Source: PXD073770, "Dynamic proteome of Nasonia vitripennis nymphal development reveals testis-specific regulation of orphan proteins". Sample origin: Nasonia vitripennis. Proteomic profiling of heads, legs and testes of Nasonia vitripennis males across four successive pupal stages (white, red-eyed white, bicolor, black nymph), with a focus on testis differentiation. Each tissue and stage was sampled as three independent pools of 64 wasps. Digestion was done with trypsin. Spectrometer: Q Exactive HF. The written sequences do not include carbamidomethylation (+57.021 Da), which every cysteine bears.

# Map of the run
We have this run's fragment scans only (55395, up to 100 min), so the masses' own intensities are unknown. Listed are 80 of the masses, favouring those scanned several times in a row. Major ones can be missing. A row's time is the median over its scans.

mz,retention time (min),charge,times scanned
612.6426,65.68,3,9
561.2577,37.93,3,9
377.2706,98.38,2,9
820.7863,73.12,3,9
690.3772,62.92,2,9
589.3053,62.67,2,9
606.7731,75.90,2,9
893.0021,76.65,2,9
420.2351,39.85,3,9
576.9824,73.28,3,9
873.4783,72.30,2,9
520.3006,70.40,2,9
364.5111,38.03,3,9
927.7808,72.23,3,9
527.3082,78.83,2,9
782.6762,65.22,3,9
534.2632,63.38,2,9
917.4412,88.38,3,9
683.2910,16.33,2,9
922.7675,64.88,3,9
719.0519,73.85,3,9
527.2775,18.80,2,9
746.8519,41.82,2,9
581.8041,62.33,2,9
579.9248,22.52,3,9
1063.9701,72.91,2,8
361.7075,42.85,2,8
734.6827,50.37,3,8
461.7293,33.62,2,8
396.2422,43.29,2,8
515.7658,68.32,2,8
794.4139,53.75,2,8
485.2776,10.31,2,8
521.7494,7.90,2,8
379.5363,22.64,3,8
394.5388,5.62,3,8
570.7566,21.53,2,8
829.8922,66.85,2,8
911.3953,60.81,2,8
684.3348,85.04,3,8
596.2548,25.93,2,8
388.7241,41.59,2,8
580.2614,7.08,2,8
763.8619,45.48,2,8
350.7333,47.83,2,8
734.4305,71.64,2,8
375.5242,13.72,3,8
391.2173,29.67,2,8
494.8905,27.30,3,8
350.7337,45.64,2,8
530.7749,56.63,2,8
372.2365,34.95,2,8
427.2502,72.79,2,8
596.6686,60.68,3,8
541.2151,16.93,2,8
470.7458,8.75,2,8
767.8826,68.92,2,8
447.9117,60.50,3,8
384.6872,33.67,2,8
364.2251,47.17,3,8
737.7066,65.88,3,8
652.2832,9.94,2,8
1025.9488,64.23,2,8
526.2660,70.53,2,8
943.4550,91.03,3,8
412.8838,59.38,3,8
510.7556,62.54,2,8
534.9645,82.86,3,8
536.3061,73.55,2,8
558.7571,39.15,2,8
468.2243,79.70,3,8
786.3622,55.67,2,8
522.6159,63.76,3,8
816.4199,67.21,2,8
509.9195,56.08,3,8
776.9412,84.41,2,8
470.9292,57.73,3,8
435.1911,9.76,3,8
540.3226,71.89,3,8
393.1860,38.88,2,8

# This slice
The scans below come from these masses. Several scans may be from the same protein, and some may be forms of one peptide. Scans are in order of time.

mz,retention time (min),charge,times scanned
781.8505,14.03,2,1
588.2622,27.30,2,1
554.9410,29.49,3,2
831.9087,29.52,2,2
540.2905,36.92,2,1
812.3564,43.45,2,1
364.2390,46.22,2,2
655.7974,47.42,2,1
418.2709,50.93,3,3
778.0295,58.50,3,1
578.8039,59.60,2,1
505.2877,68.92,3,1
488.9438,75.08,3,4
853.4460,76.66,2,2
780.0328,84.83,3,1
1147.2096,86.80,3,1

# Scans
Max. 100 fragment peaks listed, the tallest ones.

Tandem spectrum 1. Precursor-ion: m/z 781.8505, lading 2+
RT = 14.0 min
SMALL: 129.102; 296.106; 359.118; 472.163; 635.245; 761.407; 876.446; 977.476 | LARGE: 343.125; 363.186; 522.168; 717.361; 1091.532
Likeliest peptide: (+42.01)-ANDENTDGVNKSEK
Confidence: very likely
Next best: none close
Source protein: Eukaryotic translation initiation factor 3 subunit D (K7IM66)
Assigned peaks:
* 129.102 = y1-H2O
* 343.125 = b3
* 359.118 = int NDE
* 363.186 = y3
* 472.163 = b4
* 761.407 = y7
* 876.446 = y8
* 977.476 = y9
* 1091.532 = y10

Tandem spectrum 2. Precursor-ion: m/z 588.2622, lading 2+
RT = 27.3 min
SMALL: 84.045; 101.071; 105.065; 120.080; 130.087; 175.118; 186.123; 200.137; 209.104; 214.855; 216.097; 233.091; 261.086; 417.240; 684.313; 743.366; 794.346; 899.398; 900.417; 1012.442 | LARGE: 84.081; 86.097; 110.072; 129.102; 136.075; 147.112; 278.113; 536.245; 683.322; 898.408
Likeliest peptide: YNSQFGGSGMK
Confidence: near certain
Next best: none close
Source protein: Eukaryotic translation initiation factor 3 subunit D (K7IM66)
Assigned peaks:
* 84.045 = Imm-Q-NH3
* 84.081 = Imm-K-NH3
* 101.071 = Imm-Q
* 120.080 = Imm-F
* 129.102 = y1-H2O
* 130.087 = y1-NH3
* 136.075 = Imm-Y
* 147.112 = y1
* 216.097 = int SQ
* 261.086 = b2-NH3
* 278.113 = b2
* 536.245 = y6
* 683.322 = y7
* 794.346 = y8-NH3
* 898.408 = y9
* 1012.442 = y10

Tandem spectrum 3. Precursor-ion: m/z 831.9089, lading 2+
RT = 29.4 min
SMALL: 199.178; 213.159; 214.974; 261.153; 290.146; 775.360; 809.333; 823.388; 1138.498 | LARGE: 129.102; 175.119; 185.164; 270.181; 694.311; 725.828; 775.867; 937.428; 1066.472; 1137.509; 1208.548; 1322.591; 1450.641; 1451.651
Likeliest peptide: IVGANAAEKDQFEDR
Confidence: near certain
Next best: none close
Source protein: Glycerol-3-phosphate dehydrogenase [NAD(+)] (A0A7M7H7T6)
Assigned peaks:
* 175.119 = y1
* 185.164 = a2
* 213.159 = b2
* 270.181 = b3
* 290.146 = y2
* 694.311 = y5
* 725.828 = y13(2+)
* 775.360 = y14(2+)
* 809.333 = y6
* 823.388 = parent-NH3(2+)
* 937.428 = y7
* 1066.472 = y8
* 1137.509 = y9
* 1208.548 = y10
* 1322.591 = y11
* 1450.641 = y13
* 1451.651 = y13 M+1

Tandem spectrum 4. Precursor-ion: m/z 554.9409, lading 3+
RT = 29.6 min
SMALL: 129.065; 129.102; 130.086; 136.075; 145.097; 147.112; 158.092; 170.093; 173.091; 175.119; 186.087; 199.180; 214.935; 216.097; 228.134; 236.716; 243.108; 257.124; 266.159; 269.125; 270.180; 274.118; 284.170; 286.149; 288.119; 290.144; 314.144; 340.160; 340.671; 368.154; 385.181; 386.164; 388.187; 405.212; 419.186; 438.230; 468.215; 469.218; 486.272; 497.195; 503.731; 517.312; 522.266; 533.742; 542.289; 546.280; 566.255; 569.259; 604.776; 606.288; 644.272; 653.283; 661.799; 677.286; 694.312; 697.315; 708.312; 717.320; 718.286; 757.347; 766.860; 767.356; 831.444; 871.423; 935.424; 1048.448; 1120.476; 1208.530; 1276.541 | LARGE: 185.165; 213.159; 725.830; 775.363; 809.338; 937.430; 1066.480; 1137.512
The same neutral mass as scan 3, in a different charge state and at about the same time. Recurring here: that scan's y2, y5, y6, y7, y8, y9, y13(2+) and y14(2+).
Likeliest peptide: IVGANAAEKDQFEDR
Confidence: near certain
Next best: none close
Source protein: Glycerol-3-phosphate dehydrogenase [NAD(+)] (A0A7M7H7T6)
Assigned peaks:
* 129.065 = int GA
* 158.092 = y1-NH3
* 175.119 = y1
* 185.165 = a2
* 186.087 = int AN
* 213.159 = b2
* 228.134 = int VGA
* 243.108 = int GAN
* 257.124 = int ANA
* 270.180 = b3
* 290.144 = y2
* 314.144 = int GANA
* 386.164 = int NAAE
* 419.186 = y3
* 438.230 = b5-NH3
* 469.218 = y7(2+)
* 533.742 = y8(2+)
* 566.255 = y4
* 569.259 = y9(2+)
* 604.776 = y10(2+)
* 653.283 = y11-NH3(2+)
* 661.799 = y11(2+)
* 677.286 = y5-NH3
* 694.312 = y5
* 697.315 = y12(2+)
* 717.320 = y13-NH3(2+)
* 725.830 = y13(2+)
* 775.363 = y14(2+)
* 809.338 = y6
* 937.430 = y7
* 1066.480 = y8
* 1120.476 = y9-NH3
* 1137.512 = y9

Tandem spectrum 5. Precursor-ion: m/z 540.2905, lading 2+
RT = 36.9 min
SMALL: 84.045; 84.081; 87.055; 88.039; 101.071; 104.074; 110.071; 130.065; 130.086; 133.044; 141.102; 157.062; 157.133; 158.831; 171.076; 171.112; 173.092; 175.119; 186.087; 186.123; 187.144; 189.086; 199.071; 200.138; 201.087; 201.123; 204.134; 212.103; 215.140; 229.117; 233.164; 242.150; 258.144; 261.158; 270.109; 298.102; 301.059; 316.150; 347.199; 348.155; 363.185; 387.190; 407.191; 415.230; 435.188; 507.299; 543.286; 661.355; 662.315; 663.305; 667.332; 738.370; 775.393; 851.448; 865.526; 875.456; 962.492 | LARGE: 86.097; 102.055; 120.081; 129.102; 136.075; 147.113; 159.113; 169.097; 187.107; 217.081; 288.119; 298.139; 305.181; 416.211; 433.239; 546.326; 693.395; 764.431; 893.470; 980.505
Likeliest peptide: VSEAFIQTGK
Confidence: near certain
Next best: none close
Source protein: Glycerol-3-phosphate dehydrogenase [NAD(+)] (A0A7M7H7T6)
Assigned peaks:
* 84.045 = Imm-E-H2O
* 84.081 = Imm-K-NH3
* 86.097 = Imm-L/I
* 101.071 = Imm-Q
* 102.055 = Imm-E
* 120.081 = Imm-F
* 129.102 = y1-H2O
* 130.086 = y1-NH3
* 147.113 = y1
* 159.113 = a2
* 169.097 = b2-H2O
* 173.092 = int EA-CO
* 186.123 = y2-H2O
* 187.107 = b2
* 189.086 = int SE-CO
* 199.071 = int SE-H2O
* 201.087 = int EA
* 204.134 = y2
* 217.081 = int SE
* 233.164 = int FI-CO
* 242.150 = int IQ
* 261.158 = int FI
* 270.109 = int SEA-H2O
* 288.119 = int SEA
* 298.139 = b3-H2O
* 305.181 = y3
* 316.150 = b3
* 347.199 = y6(2+)
* 348.155 = int EAF
* 387.190 = b4
* 415.230 = y4-H2O
* 416.211 = y4-NH3
* 433.239 = y4
* 435.188 = int SEAF
* 546.326 = y5
* 693.395 = y6
* 764.431 = y7
* 775.393 = b7
* 875.456 = y8-H2O
* 893.470 = y8
* 962.492 = y9-H2O
* 980.505 = y9

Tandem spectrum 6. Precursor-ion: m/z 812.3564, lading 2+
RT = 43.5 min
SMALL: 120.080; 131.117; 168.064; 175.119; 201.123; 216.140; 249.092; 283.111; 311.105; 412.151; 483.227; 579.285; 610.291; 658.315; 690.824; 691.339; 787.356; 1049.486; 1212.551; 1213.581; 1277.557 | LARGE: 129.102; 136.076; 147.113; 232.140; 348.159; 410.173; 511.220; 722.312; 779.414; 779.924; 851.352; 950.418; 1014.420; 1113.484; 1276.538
Likeliest peptide: VTM(+15.99)YVYEEM(+15.99)VDGR
Confidence: near certain
Next best: none close
Source protein: Glycerol-3-phosphate dehydrogenase [NAD(+)] (A0A7M7H7T6)
Assigned peaks:
* 136.076 = Imm-Y
* 175.119 = y1
* 201.123 = b2
* 232.140 = y2
* 249.092 = int TM(+15.99)
* 283.111 = int M(+15.99)Y-CO
* 311.105 = int M(+15.99)Y
* 348.159 = b3
* 410.173 = int M(+15.99)YV
* 412.151 = int TM(+15.99)Y
* 483.227 = a4
* 511.220 = b4
* 610.291 = b5
* 658.315 = y6-CH4SO
* 722.312 = y6
* 787.356 = y7-CH4SO
* 851.352 = y7
* 950.418 = y8-CH4SO
* 1014.420 = y8
* 1049.486 = y9-CH4SO
* 1113.484 = y9
* 1212.551 = y10-CH4SO
* 1276.538 = y10
* 1277.557 = b10

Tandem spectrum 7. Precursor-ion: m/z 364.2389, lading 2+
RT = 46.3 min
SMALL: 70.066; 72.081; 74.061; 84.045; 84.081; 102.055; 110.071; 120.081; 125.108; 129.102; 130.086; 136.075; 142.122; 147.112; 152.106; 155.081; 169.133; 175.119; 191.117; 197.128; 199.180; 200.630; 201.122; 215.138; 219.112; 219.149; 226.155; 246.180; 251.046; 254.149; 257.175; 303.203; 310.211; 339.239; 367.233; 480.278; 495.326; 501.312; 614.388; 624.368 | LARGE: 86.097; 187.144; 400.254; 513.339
Likeliest peptide: LTLPGVK
Confidence: near certain
Next best: none close
Source protein: Eukaryotic translation initiation factor 3 subunit D (K7IM66)
Assigned peaks:
* 70.066 = Imm-P
* 72.081 = Imm-V
* 74.061 = Imm-T
* 84.081 = Imm-K-NH3
* 86.097 = Imm-L/I
* 129.102 = y1-H2O
* 130.086 = y1-NH3
* 147.112 = y1
* 155.081 = int PG
* 187.144 = a2
* 197.128 = b2-H2O
* 200.630 = y4(2+)
* 215.138 = b2
* 246.180 = y2
* 254.149 = int PGV
* 257.175 = y5(2+)
* 303.203 = y3
* 310.211 = b3-H2O
* 367.233 = int LPGV
* 400.254 = y4
* 513.339 = y5
* 614.388 = y6

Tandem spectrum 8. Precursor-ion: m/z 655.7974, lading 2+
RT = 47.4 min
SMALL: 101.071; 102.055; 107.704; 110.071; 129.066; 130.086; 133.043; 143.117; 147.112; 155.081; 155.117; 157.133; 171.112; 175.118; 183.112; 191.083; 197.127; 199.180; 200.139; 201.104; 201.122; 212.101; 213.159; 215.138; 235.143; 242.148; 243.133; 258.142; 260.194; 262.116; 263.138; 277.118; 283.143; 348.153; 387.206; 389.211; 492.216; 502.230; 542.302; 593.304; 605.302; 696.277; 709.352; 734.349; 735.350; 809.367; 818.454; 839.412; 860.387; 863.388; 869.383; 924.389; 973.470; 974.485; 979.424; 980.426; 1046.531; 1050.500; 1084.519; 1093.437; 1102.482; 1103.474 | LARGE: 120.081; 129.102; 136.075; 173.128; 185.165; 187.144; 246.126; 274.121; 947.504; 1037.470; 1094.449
Likeliest peptide: CIIDICM(+15.99)NQK
Confidence: near certain
Next best: none close
Source protein: Eukaryotic translation initiation factor 3 subunit D (K7IM66)
Assigned peaks:
* 101.071 = Imm-Q
* 129.102 = y1-H2O
* 130.086 = y1-NH3
* 133.043 = a1
* 147.112 = y1
* 246.126 = a2
* 258.142 = y2-NH3
* 274.121 = b2
* 387.206 = b3
* 389.211 = y3
* 502.230 = b4
* 696.277 = y5
* 809.367 = y6
* 860.387 = y7-CH4SO
* 924.389 = y7
* 973.470 = y8-CH4SO
* 1037.470 = y8

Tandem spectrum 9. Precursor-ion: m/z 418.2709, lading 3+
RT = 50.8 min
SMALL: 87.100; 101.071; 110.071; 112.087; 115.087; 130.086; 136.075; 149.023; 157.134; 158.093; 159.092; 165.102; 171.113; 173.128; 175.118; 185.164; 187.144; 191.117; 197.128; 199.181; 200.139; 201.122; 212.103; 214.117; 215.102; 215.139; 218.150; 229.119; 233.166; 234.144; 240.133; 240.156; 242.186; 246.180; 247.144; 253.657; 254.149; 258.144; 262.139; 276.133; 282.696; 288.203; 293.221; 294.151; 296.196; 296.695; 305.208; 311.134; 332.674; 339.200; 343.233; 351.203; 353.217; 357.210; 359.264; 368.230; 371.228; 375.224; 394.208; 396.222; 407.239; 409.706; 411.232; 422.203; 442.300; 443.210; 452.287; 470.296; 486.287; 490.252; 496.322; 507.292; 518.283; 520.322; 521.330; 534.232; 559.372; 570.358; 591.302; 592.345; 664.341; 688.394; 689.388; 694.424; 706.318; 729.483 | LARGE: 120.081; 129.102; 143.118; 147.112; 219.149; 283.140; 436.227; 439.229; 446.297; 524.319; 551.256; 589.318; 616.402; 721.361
Likeliest peptide: IKPNAIGLSLVK
Confidence: near certain
Next best: none close
Source protein: Glycerol-3-phosphate dehydrogenase [NAD(+)] (A0A7M7H7T6)
Assigned peaks:
* 129.102 = y1-H2O
* 130.086 = y1-NH3
* 147.112 = y1
* 215.139 = y4-NH3(2+)
* 240.133 = int GLS-H2O
* 242.186 = b2
* 246.180 = y2
* 253.657 = b5-H2O(2+)
* 254.149 = b5-NH3(2+)
* 258.144 = int GLS
* 283.140 = int PNA
* 339.200 = b7-NH3(2+)
* 359.264 = y3
* 371.228 = int IGLS
* 396.222 = int PNAI
* 411.232 = int KPNA
* 446.297 = y4
* 496.322 = a5
* 507.292 = b5-NH3
* 524.319 = b5
* 570.358 = y11(2+)
* 616.402 = y6
* 694.424 = b7
* 729.483 = y7

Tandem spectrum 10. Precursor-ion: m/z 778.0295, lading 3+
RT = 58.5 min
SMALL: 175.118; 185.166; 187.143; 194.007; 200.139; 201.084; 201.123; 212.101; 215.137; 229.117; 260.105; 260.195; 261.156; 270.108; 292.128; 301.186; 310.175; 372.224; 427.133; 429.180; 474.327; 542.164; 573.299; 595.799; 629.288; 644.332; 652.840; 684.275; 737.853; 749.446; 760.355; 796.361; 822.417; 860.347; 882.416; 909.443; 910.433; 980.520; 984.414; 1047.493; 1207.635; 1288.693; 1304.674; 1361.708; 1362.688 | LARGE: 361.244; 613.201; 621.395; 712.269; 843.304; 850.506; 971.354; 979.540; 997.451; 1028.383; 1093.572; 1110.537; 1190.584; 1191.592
Likeliest peptide: CEHDAVMQGPNNETQFLTIK
Confidence: near certain
Next best: none close
Source protein: Eukaryotic translation initiation factor 3 subunit D (K7IM66)
Assigned peaks:
* 187.143 = int LT-CO
* 212.101 = int PN
* 215.137 = int LT
* 260.105 = int MQ
* 260.195 = y2
* 261.156 = int FL
* 361.244 = y3
* 427.133 = b3
* 474.327 = y4
* 542.164 = b4
* 595.799 = y10-NH3(2+)
* 613.201 = b5
* 621.395 = y5
* 644.332 = y11-NH3(2+)
* 652.840 = y11(2+)
* 684.275 = a6
* 712.269 = b6
* 749.446 = y6
* 843.304 = b7
* 850.506 = y7
* 971.354 = b8
* 979.540 = y8
* 1028.383 = b9
* 1093.572 = y9
* 1190.584 = y10-NH3
* 1191.592 = y10-NH3 M+1
* 1207.635 = y10
* 1304.674 = y11
* 1361.708 = y12

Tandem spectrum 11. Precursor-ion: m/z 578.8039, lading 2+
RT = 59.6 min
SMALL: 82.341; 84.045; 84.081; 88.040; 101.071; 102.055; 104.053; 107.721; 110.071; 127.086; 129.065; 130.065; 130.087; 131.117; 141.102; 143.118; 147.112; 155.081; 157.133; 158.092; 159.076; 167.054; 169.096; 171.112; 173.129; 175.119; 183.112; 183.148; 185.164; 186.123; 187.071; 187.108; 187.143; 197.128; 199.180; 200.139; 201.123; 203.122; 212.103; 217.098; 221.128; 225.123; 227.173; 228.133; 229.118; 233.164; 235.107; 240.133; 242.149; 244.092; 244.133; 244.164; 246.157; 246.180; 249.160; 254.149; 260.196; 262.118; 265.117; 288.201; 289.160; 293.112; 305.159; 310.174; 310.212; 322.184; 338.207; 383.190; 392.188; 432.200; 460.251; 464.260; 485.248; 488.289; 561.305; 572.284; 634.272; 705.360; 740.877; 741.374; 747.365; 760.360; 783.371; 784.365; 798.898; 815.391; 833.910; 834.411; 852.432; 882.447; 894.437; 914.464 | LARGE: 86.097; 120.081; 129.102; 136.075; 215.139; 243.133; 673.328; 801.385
Likeliest peptide: ELIQTSYFR
Confidence: near certain
Next best: none close
Source protein: Glycerol-3-phosphate dehydrogenase [NAD(+)] (A0A7M7H7T6)
Assigned peaks:
* 84.045 = Imm-E-H2O
* 86.097 = Imm-L/I
* 101.071 = Imm-Q
* 102.055 = a1
* 120.081 = Imm-F
* 136.075 = Imm-Y
* 158.092 = y1-NH3
* 175.119 = y1
* 199.180 = int LI-CO
* 215.139 = a2
* 225.123 = b2-H2O
* 227.173 = int LI
* 242.149 = int IQ
* 243.133 = b2
* 305.159 = y2-NH3
* 322.184 = y2
* 338.207 = b3-H2O
* 392.188 = y6-H2O(2+)
* 485.248 = y3
* 572.284 = y4
* 673.328 = y5
* 783.371 = y6-H2O
* 784.365 = y6-NH3
* 801.385 = y6
* 914.464 = y7

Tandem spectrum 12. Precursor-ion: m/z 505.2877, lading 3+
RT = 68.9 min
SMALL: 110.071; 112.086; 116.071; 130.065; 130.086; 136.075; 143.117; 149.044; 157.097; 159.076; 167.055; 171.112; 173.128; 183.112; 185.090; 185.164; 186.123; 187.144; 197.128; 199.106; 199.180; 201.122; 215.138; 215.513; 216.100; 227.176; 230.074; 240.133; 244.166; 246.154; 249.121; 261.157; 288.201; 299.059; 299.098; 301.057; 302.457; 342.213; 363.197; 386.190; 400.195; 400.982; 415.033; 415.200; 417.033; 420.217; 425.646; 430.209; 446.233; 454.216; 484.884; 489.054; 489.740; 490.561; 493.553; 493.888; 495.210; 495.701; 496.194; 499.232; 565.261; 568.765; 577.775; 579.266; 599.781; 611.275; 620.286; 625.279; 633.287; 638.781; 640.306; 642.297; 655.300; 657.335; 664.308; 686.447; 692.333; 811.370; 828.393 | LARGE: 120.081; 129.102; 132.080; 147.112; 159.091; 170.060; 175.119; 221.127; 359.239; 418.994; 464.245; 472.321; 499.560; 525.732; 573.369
Likeliest peptide: KWDLNNGITLIAR
Confidence: near certain
Next best: none close
Source protein: Eukaryotic translation initiation factor 3 subunit D (K7IM66)
Assigned peaks:
* 112.086 = Imm-R-NH3
* 159.091 = Imm-W
* 175.119 = y1
* 246.154 = y2
* 342.213 = y3-NH3
* 359.239 = y3
* 386.190 = b6(2+)
* 430.209 = b3
* 472.321 = y4
* 573.369 = y5
* 640.306 = b5-NH3
* 657.335 = b5
* 686.447 = y6
* 811.370 = b7-NH3
* 828.393 = b7

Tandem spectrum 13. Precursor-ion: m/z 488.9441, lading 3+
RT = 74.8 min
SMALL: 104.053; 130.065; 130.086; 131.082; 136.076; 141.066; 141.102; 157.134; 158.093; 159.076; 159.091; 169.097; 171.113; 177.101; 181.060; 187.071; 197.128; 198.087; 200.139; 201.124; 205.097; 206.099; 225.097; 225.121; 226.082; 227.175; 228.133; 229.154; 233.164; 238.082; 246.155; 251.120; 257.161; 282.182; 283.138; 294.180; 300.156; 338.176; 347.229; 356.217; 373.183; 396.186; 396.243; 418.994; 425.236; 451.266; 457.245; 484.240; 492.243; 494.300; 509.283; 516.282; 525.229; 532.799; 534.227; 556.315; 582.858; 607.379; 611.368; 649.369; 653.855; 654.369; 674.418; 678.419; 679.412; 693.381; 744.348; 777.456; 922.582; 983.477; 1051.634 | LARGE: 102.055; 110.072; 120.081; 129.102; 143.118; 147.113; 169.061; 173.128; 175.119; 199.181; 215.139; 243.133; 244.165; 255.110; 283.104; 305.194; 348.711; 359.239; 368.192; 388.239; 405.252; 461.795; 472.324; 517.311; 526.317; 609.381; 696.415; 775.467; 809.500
Likeliest peptide: EGGGIELISHIIAR
Confidence: near certain
Next best: none close
Source protein: Glycerol-3-phosphate dehydrogenase [NAD(+)] (A0A7M7H7T6)
Assigned peaks:
* 102.055 = a1
* 110.072 = Imm-H
* 143.118 = int GI-CO
* 158.093 = y1-NH3
* 159.076 = a2
* 169.061 = b2-H2O
* 171.113 = int GI
* 173.128 = int IS-CO
* 175.119 = y1
* 187.071 = b2
* 199.181 = int LI-CO
* 201.124 = int IS
* 215.139 = int IE-CO
* 225.097 = int SH
* 225.121 = int IE-H2O
* 226.082 = b3-H2O
* 227.175 = int LI
* 228.133 = int GGI
* 243.133 = int IE
* 246.155 = y2
* 283.104 = b4-H2O
* 300.156 = int GIE
* 305.194 = y5(2+)
* 348.711 = y6(2+)
* 356.217 = int IEL
* 359.239 = y3
* 396.186 = b5-H2O
* 396.243 = y7-H2O(2+)
* 405.252 = y7(2+)
* 451.266 = int LISH
* 461.795 = y8(2+)
* 472.324 = y4
* 517.311 = y9-H2O(2+)
* 525.229 = b6-H2O
* 526.317 = y9(2+)
* 582.858 = y10(2+)
* 609.381 = y5
* 611.368 = y11(2+)
* 696.415 = y6
* 809.500 = y7
* 922.582 = y8
* 1051.634 = y9

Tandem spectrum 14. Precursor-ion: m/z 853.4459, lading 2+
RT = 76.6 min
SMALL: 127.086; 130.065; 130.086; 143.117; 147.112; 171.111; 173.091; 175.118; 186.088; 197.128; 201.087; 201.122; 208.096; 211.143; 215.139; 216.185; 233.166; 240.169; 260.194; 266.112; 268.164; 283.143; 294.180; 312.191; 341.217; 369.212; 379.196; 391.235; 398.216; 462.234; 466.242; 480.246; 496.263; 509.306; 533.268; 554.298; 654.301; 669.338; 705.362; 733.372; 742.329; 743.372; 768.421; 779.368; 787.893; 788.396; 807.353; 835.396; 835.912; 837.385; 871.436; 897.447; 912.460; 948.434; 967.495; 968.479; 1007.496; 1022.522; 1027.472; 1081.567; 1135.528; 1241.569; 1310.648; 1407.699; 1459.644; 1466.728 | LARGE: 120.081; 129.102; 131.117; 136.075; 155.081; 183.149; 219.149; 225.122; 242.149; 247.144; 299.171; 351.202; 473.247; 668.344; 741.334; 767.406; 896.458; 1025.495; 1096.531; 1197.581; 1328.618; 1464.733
Likeliest peptide: LQGPITAEEVNYMLK
Confidence: near certain
Next best: none close
Source protein: Glycerol-3-phosphate dehydrogenase [NAD(+)] (A0A7M7H7T6)
Assigned peaks:
* 127.086 = int GP-CO
* 129.102 = y1-H2O
* 130.086 = y1-NH3
* 136.075 = Imm-Y
* 147.112 = y1
* 155.081 = int GP
* 173.091 = int TA
* 183.149 = int PI-CO
* 186.088 = int QG
* 197.128 = int IT-H2O
* 201.087 = int AE
* 211.143 = int PI
* 215.139 = int IT
* 225.122 = b2-NH3
* 242.149 = b2
* 260.194 = y2
* 268.164 = int GPI
* 294.180 = int PIT-H2O
* 299.171 = b3
* 312.191 = int PIT
* 369.212 = int GPIT
* 379.196 = b4-NH3
* 391.235 = y3
* 509.306 = b5
* 554.298 = y4
* 668.344 = y5
* 767.406 = y6
* 787.893 = y14-H2O(2+)
* 788.396 = y14-NH3(2+)
* 896.458 = y7
* 1007.496 = y8-H2O
* 1025.495 = y8
* 1096.531 = y9
* 1197.581 = y10
* 1310.648 = y11
* 1407.699 = y12
* 1464.733 = y13
Probably mixed in: VFMSCNLISGMYQR/2 at m/z 853.40, with y1 175.118, b2 247.144, y3 466.242, y5 654.301, y6 741.334, y8 967.495, y10 1241.569, y12 1459.644

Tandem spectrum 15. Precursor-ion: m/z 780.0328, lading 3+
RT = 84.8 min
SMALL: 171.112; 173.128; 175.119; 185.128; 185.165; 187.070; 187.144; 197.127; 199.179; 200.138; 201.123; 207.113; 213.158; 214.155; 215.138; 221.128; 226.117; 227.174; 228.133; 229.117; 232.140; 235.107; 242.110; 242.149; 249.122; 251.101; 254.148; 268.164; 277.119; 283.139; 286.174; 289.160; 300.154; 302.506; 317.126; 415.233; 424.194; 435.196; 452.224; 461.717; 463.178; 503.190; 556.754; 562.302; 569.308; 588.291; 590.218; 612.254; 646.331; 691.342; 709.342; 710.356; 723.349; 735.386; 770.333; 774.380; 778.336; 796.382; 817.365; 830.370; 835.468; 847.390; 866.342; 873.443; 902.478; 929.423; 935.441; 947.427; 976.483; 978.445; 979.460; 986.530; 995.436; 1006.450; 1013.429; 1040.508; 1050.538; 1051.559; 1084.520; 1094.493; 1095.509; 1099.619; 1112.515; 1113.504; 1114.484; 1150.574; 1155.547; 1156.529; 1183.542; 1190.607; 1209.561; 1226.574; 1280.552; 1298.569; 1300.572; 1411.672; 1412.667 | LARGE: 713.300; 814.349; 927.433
Likeliest peptide: LATFFESCGVADLITTCYGGR
Confidence: near certain
Next best: none close
Source protein: Glycerol-3-phosphate dehydrogenase [NAD(+)] (A0A7M7H7T6)
Assigned peaks:
* 171.112 = int VA
* 175.119 = y1
* 185.128 = b2
* 187.070 = int AD
* 187.144 = int IT-CO
* 197.127 = int IT-H2O
* 199.179 = int LI-CO
* 201.123 = int DL-CO
* 215.138 = int IT
* 221.128 = int TF-CO
* 227.174 = int LI
* 228.133 = int GVA
* 229.117 = int DL
* 232.140 = y2
* 249.122 = int TF
* 268.164 = b3-H2O
* 277.119 = int FE
* 286.174 = b3
* 289.160 = y3
* 300.154 = int ADL
* 317.126 = int CGV
* 415.233 = b4-H2O
* 435.196 = y4-NH3
* 452.224 = y4
* 562.302 = b5-H2O
* 612.254 = y5
* 691.342 = b6-H2O
* 709.342 = b6
* 713.300 = y6
* 796.382 = b7
* 814.349 = y7
* 927.433 = y8
* 995.436 = b9-H2O
* 1013.429 = b9
* 1040.508 = y9
* 1094.493 = b10-H2O
* 1112.515 = b10
* 1155.547 = y10
* 1183.542 = b11
* 1209.561 = y11-NH3
* 1226.574 = y11
* 1280.552 = b12-H2O
* 1298.569 = b12
* 1411.672 = b13
* 1412.667 = b13 M+1

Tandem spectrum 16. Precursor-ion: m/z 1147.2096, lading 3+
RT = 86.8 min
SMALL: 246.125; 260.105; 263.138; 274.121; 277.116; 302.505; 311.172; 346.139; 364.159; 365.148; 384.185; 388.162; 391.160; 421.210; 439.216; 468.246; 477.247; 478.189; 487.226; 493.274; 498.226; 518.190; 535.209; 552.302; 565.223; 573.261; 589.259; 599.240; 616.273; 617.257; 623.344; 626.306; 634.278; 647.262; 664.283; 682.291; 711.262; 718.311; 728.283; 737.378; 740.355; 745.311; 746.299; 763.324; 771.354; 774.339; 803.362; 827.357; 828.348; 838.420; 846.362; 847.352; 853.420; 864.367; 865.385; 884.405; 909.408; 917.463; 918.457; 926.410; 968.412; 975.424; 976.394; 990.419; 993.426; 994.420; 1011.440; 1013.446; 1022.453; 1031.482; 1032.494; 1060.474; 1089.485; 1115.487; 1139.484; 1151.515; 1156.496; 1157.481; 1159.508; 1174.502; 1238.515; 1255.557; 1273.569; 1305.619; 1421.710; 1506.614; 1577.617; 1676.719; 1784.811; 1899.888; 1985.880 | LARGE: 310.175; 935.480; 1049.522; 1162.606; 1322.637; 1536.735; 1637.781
Likeliest peptide: ELHIPVSVLMGANLASEVADEM(+15.99)FCETTIGCK at M+2
Confidence: toss-up
Next best: LTYARPTSGEYVEESHSNEESETPRESKAR (long shot)
Source protein: Glycerol-3-phosphate dehydrogenase [NAD(+)] (A0A7M7H7T6), if the peptide is right
Assigned peaks, assuming the first:
* 364.159 = y3
* 477.247 = y4
* 493.274 = b4
* 968.412 = y8
* 1115.487 = y9
* 1273.569 = y23-NH3(2+)
* 1506.614 = y12
* 1577.617 = y13
* 1676.719 = y14

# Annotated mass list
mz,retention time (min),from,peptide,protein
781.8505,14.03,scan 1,(+42.01)-ANDENTDGVNKSEK,Eukaryotic translation initiation factor 3 subunit D (K7IM66)
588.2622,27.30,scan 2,YNSQFGGSGMK,Eukaryotic translation initiation factor 3 subunit D (K7IM66)
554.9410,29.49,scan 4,IVGANAAEKDQFEDR,Glycerol-3-phosphate dehydrogenase [NAD(+)] (A0A7M7H7T6)
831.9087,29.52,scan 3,IVGANAAEKDQFEDR,Glycerol-3-phosphate dehydrogenase [NAD(+)] (A0A7M7H7T6)
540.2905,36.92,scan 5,VSEAFIQTGK,Glycerol-3-phosphate dehydrogenase [NAD(+)] (A0A7M7H7T6)
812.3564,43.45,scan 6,VTM(+15.99)YVYEEM(+15.99)VDGR,Glycerol-3-phosphate dehydrogenase [NAD(+)] (A0A7M7H7T6)
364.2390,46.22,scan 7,LTLPGVK,Eukaryotic translation initiation factor 3 subunit D (K7IM66)
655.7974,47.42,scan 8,CIIDICM(+15.99)NQK,Eukaryotic translation initiation factor 3 subunit D (K7IM66)
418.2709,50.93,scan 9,IKPNAIGLSLVK,Glycerol-3-phosphate dehydrogenase [NAD(+)] (A0A7M7H7T6)
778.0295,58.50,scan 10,CEHDAVMQGPNNETQFLTIK,Eukaryotic translation initiation factor 3 subunit D (K7IM66)
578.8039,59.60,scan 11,ELIQTSYFR,Glycerol-3-phosphate dehydrogenase [NAD(+)] (A0A7M7H7T6)
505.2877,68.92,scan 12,KWDLNNGITLIAR,Eukaryotic translation initiation factor 3 subunit D (K7IM66)
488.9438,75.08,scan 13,EGGGIELISHIIAR,Glycerol-3-phosphate dehydrogenase [NAD(+)] (A0A7M7H7T6)
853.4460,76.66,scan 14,LQGPITAEEVNYMLK,Glycerol-3-phosphate dehydrogenase [NAD(+)] (A0A7M7H7T6)
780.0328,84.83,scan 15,LATFFESCGVADLITTCYGGR,Glycerol-3-phosphate dehydrogenase [NAD(+)] (A0A7M7H7T6)
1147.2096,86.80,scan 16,ELHIPVSVLMGANLASEVADEM(+15.99)FCETTIGCK at M+2 (only a guess),"Glycerol-3-phosphate dehydrogenase [NAD(+)] (A0A7M7H7T6), if the peptide is right"

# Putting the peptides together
- Scans 1, 2, 7, 8, 10 and 12: 6 peptides of Eukaryotic translation initiation factor 3 subunit D (K7IM66). These scans cover residues 2-15, 77-87, 193-199, 372-404 and 503-512 of its 558 residues.
- Scans 3, 4, 5, 6, 9, 11, 13, 14 and 15: 8 peptides of Glycerol-3-phosphate dehydrogenase [NAD(+)] (A0A7M7H7T6). These scans cover residues 22-49, 110-121, 127-140, 181-189, 250-270, 274-283 and 298-312 of its 689 residues. Scan 16 may belong here too.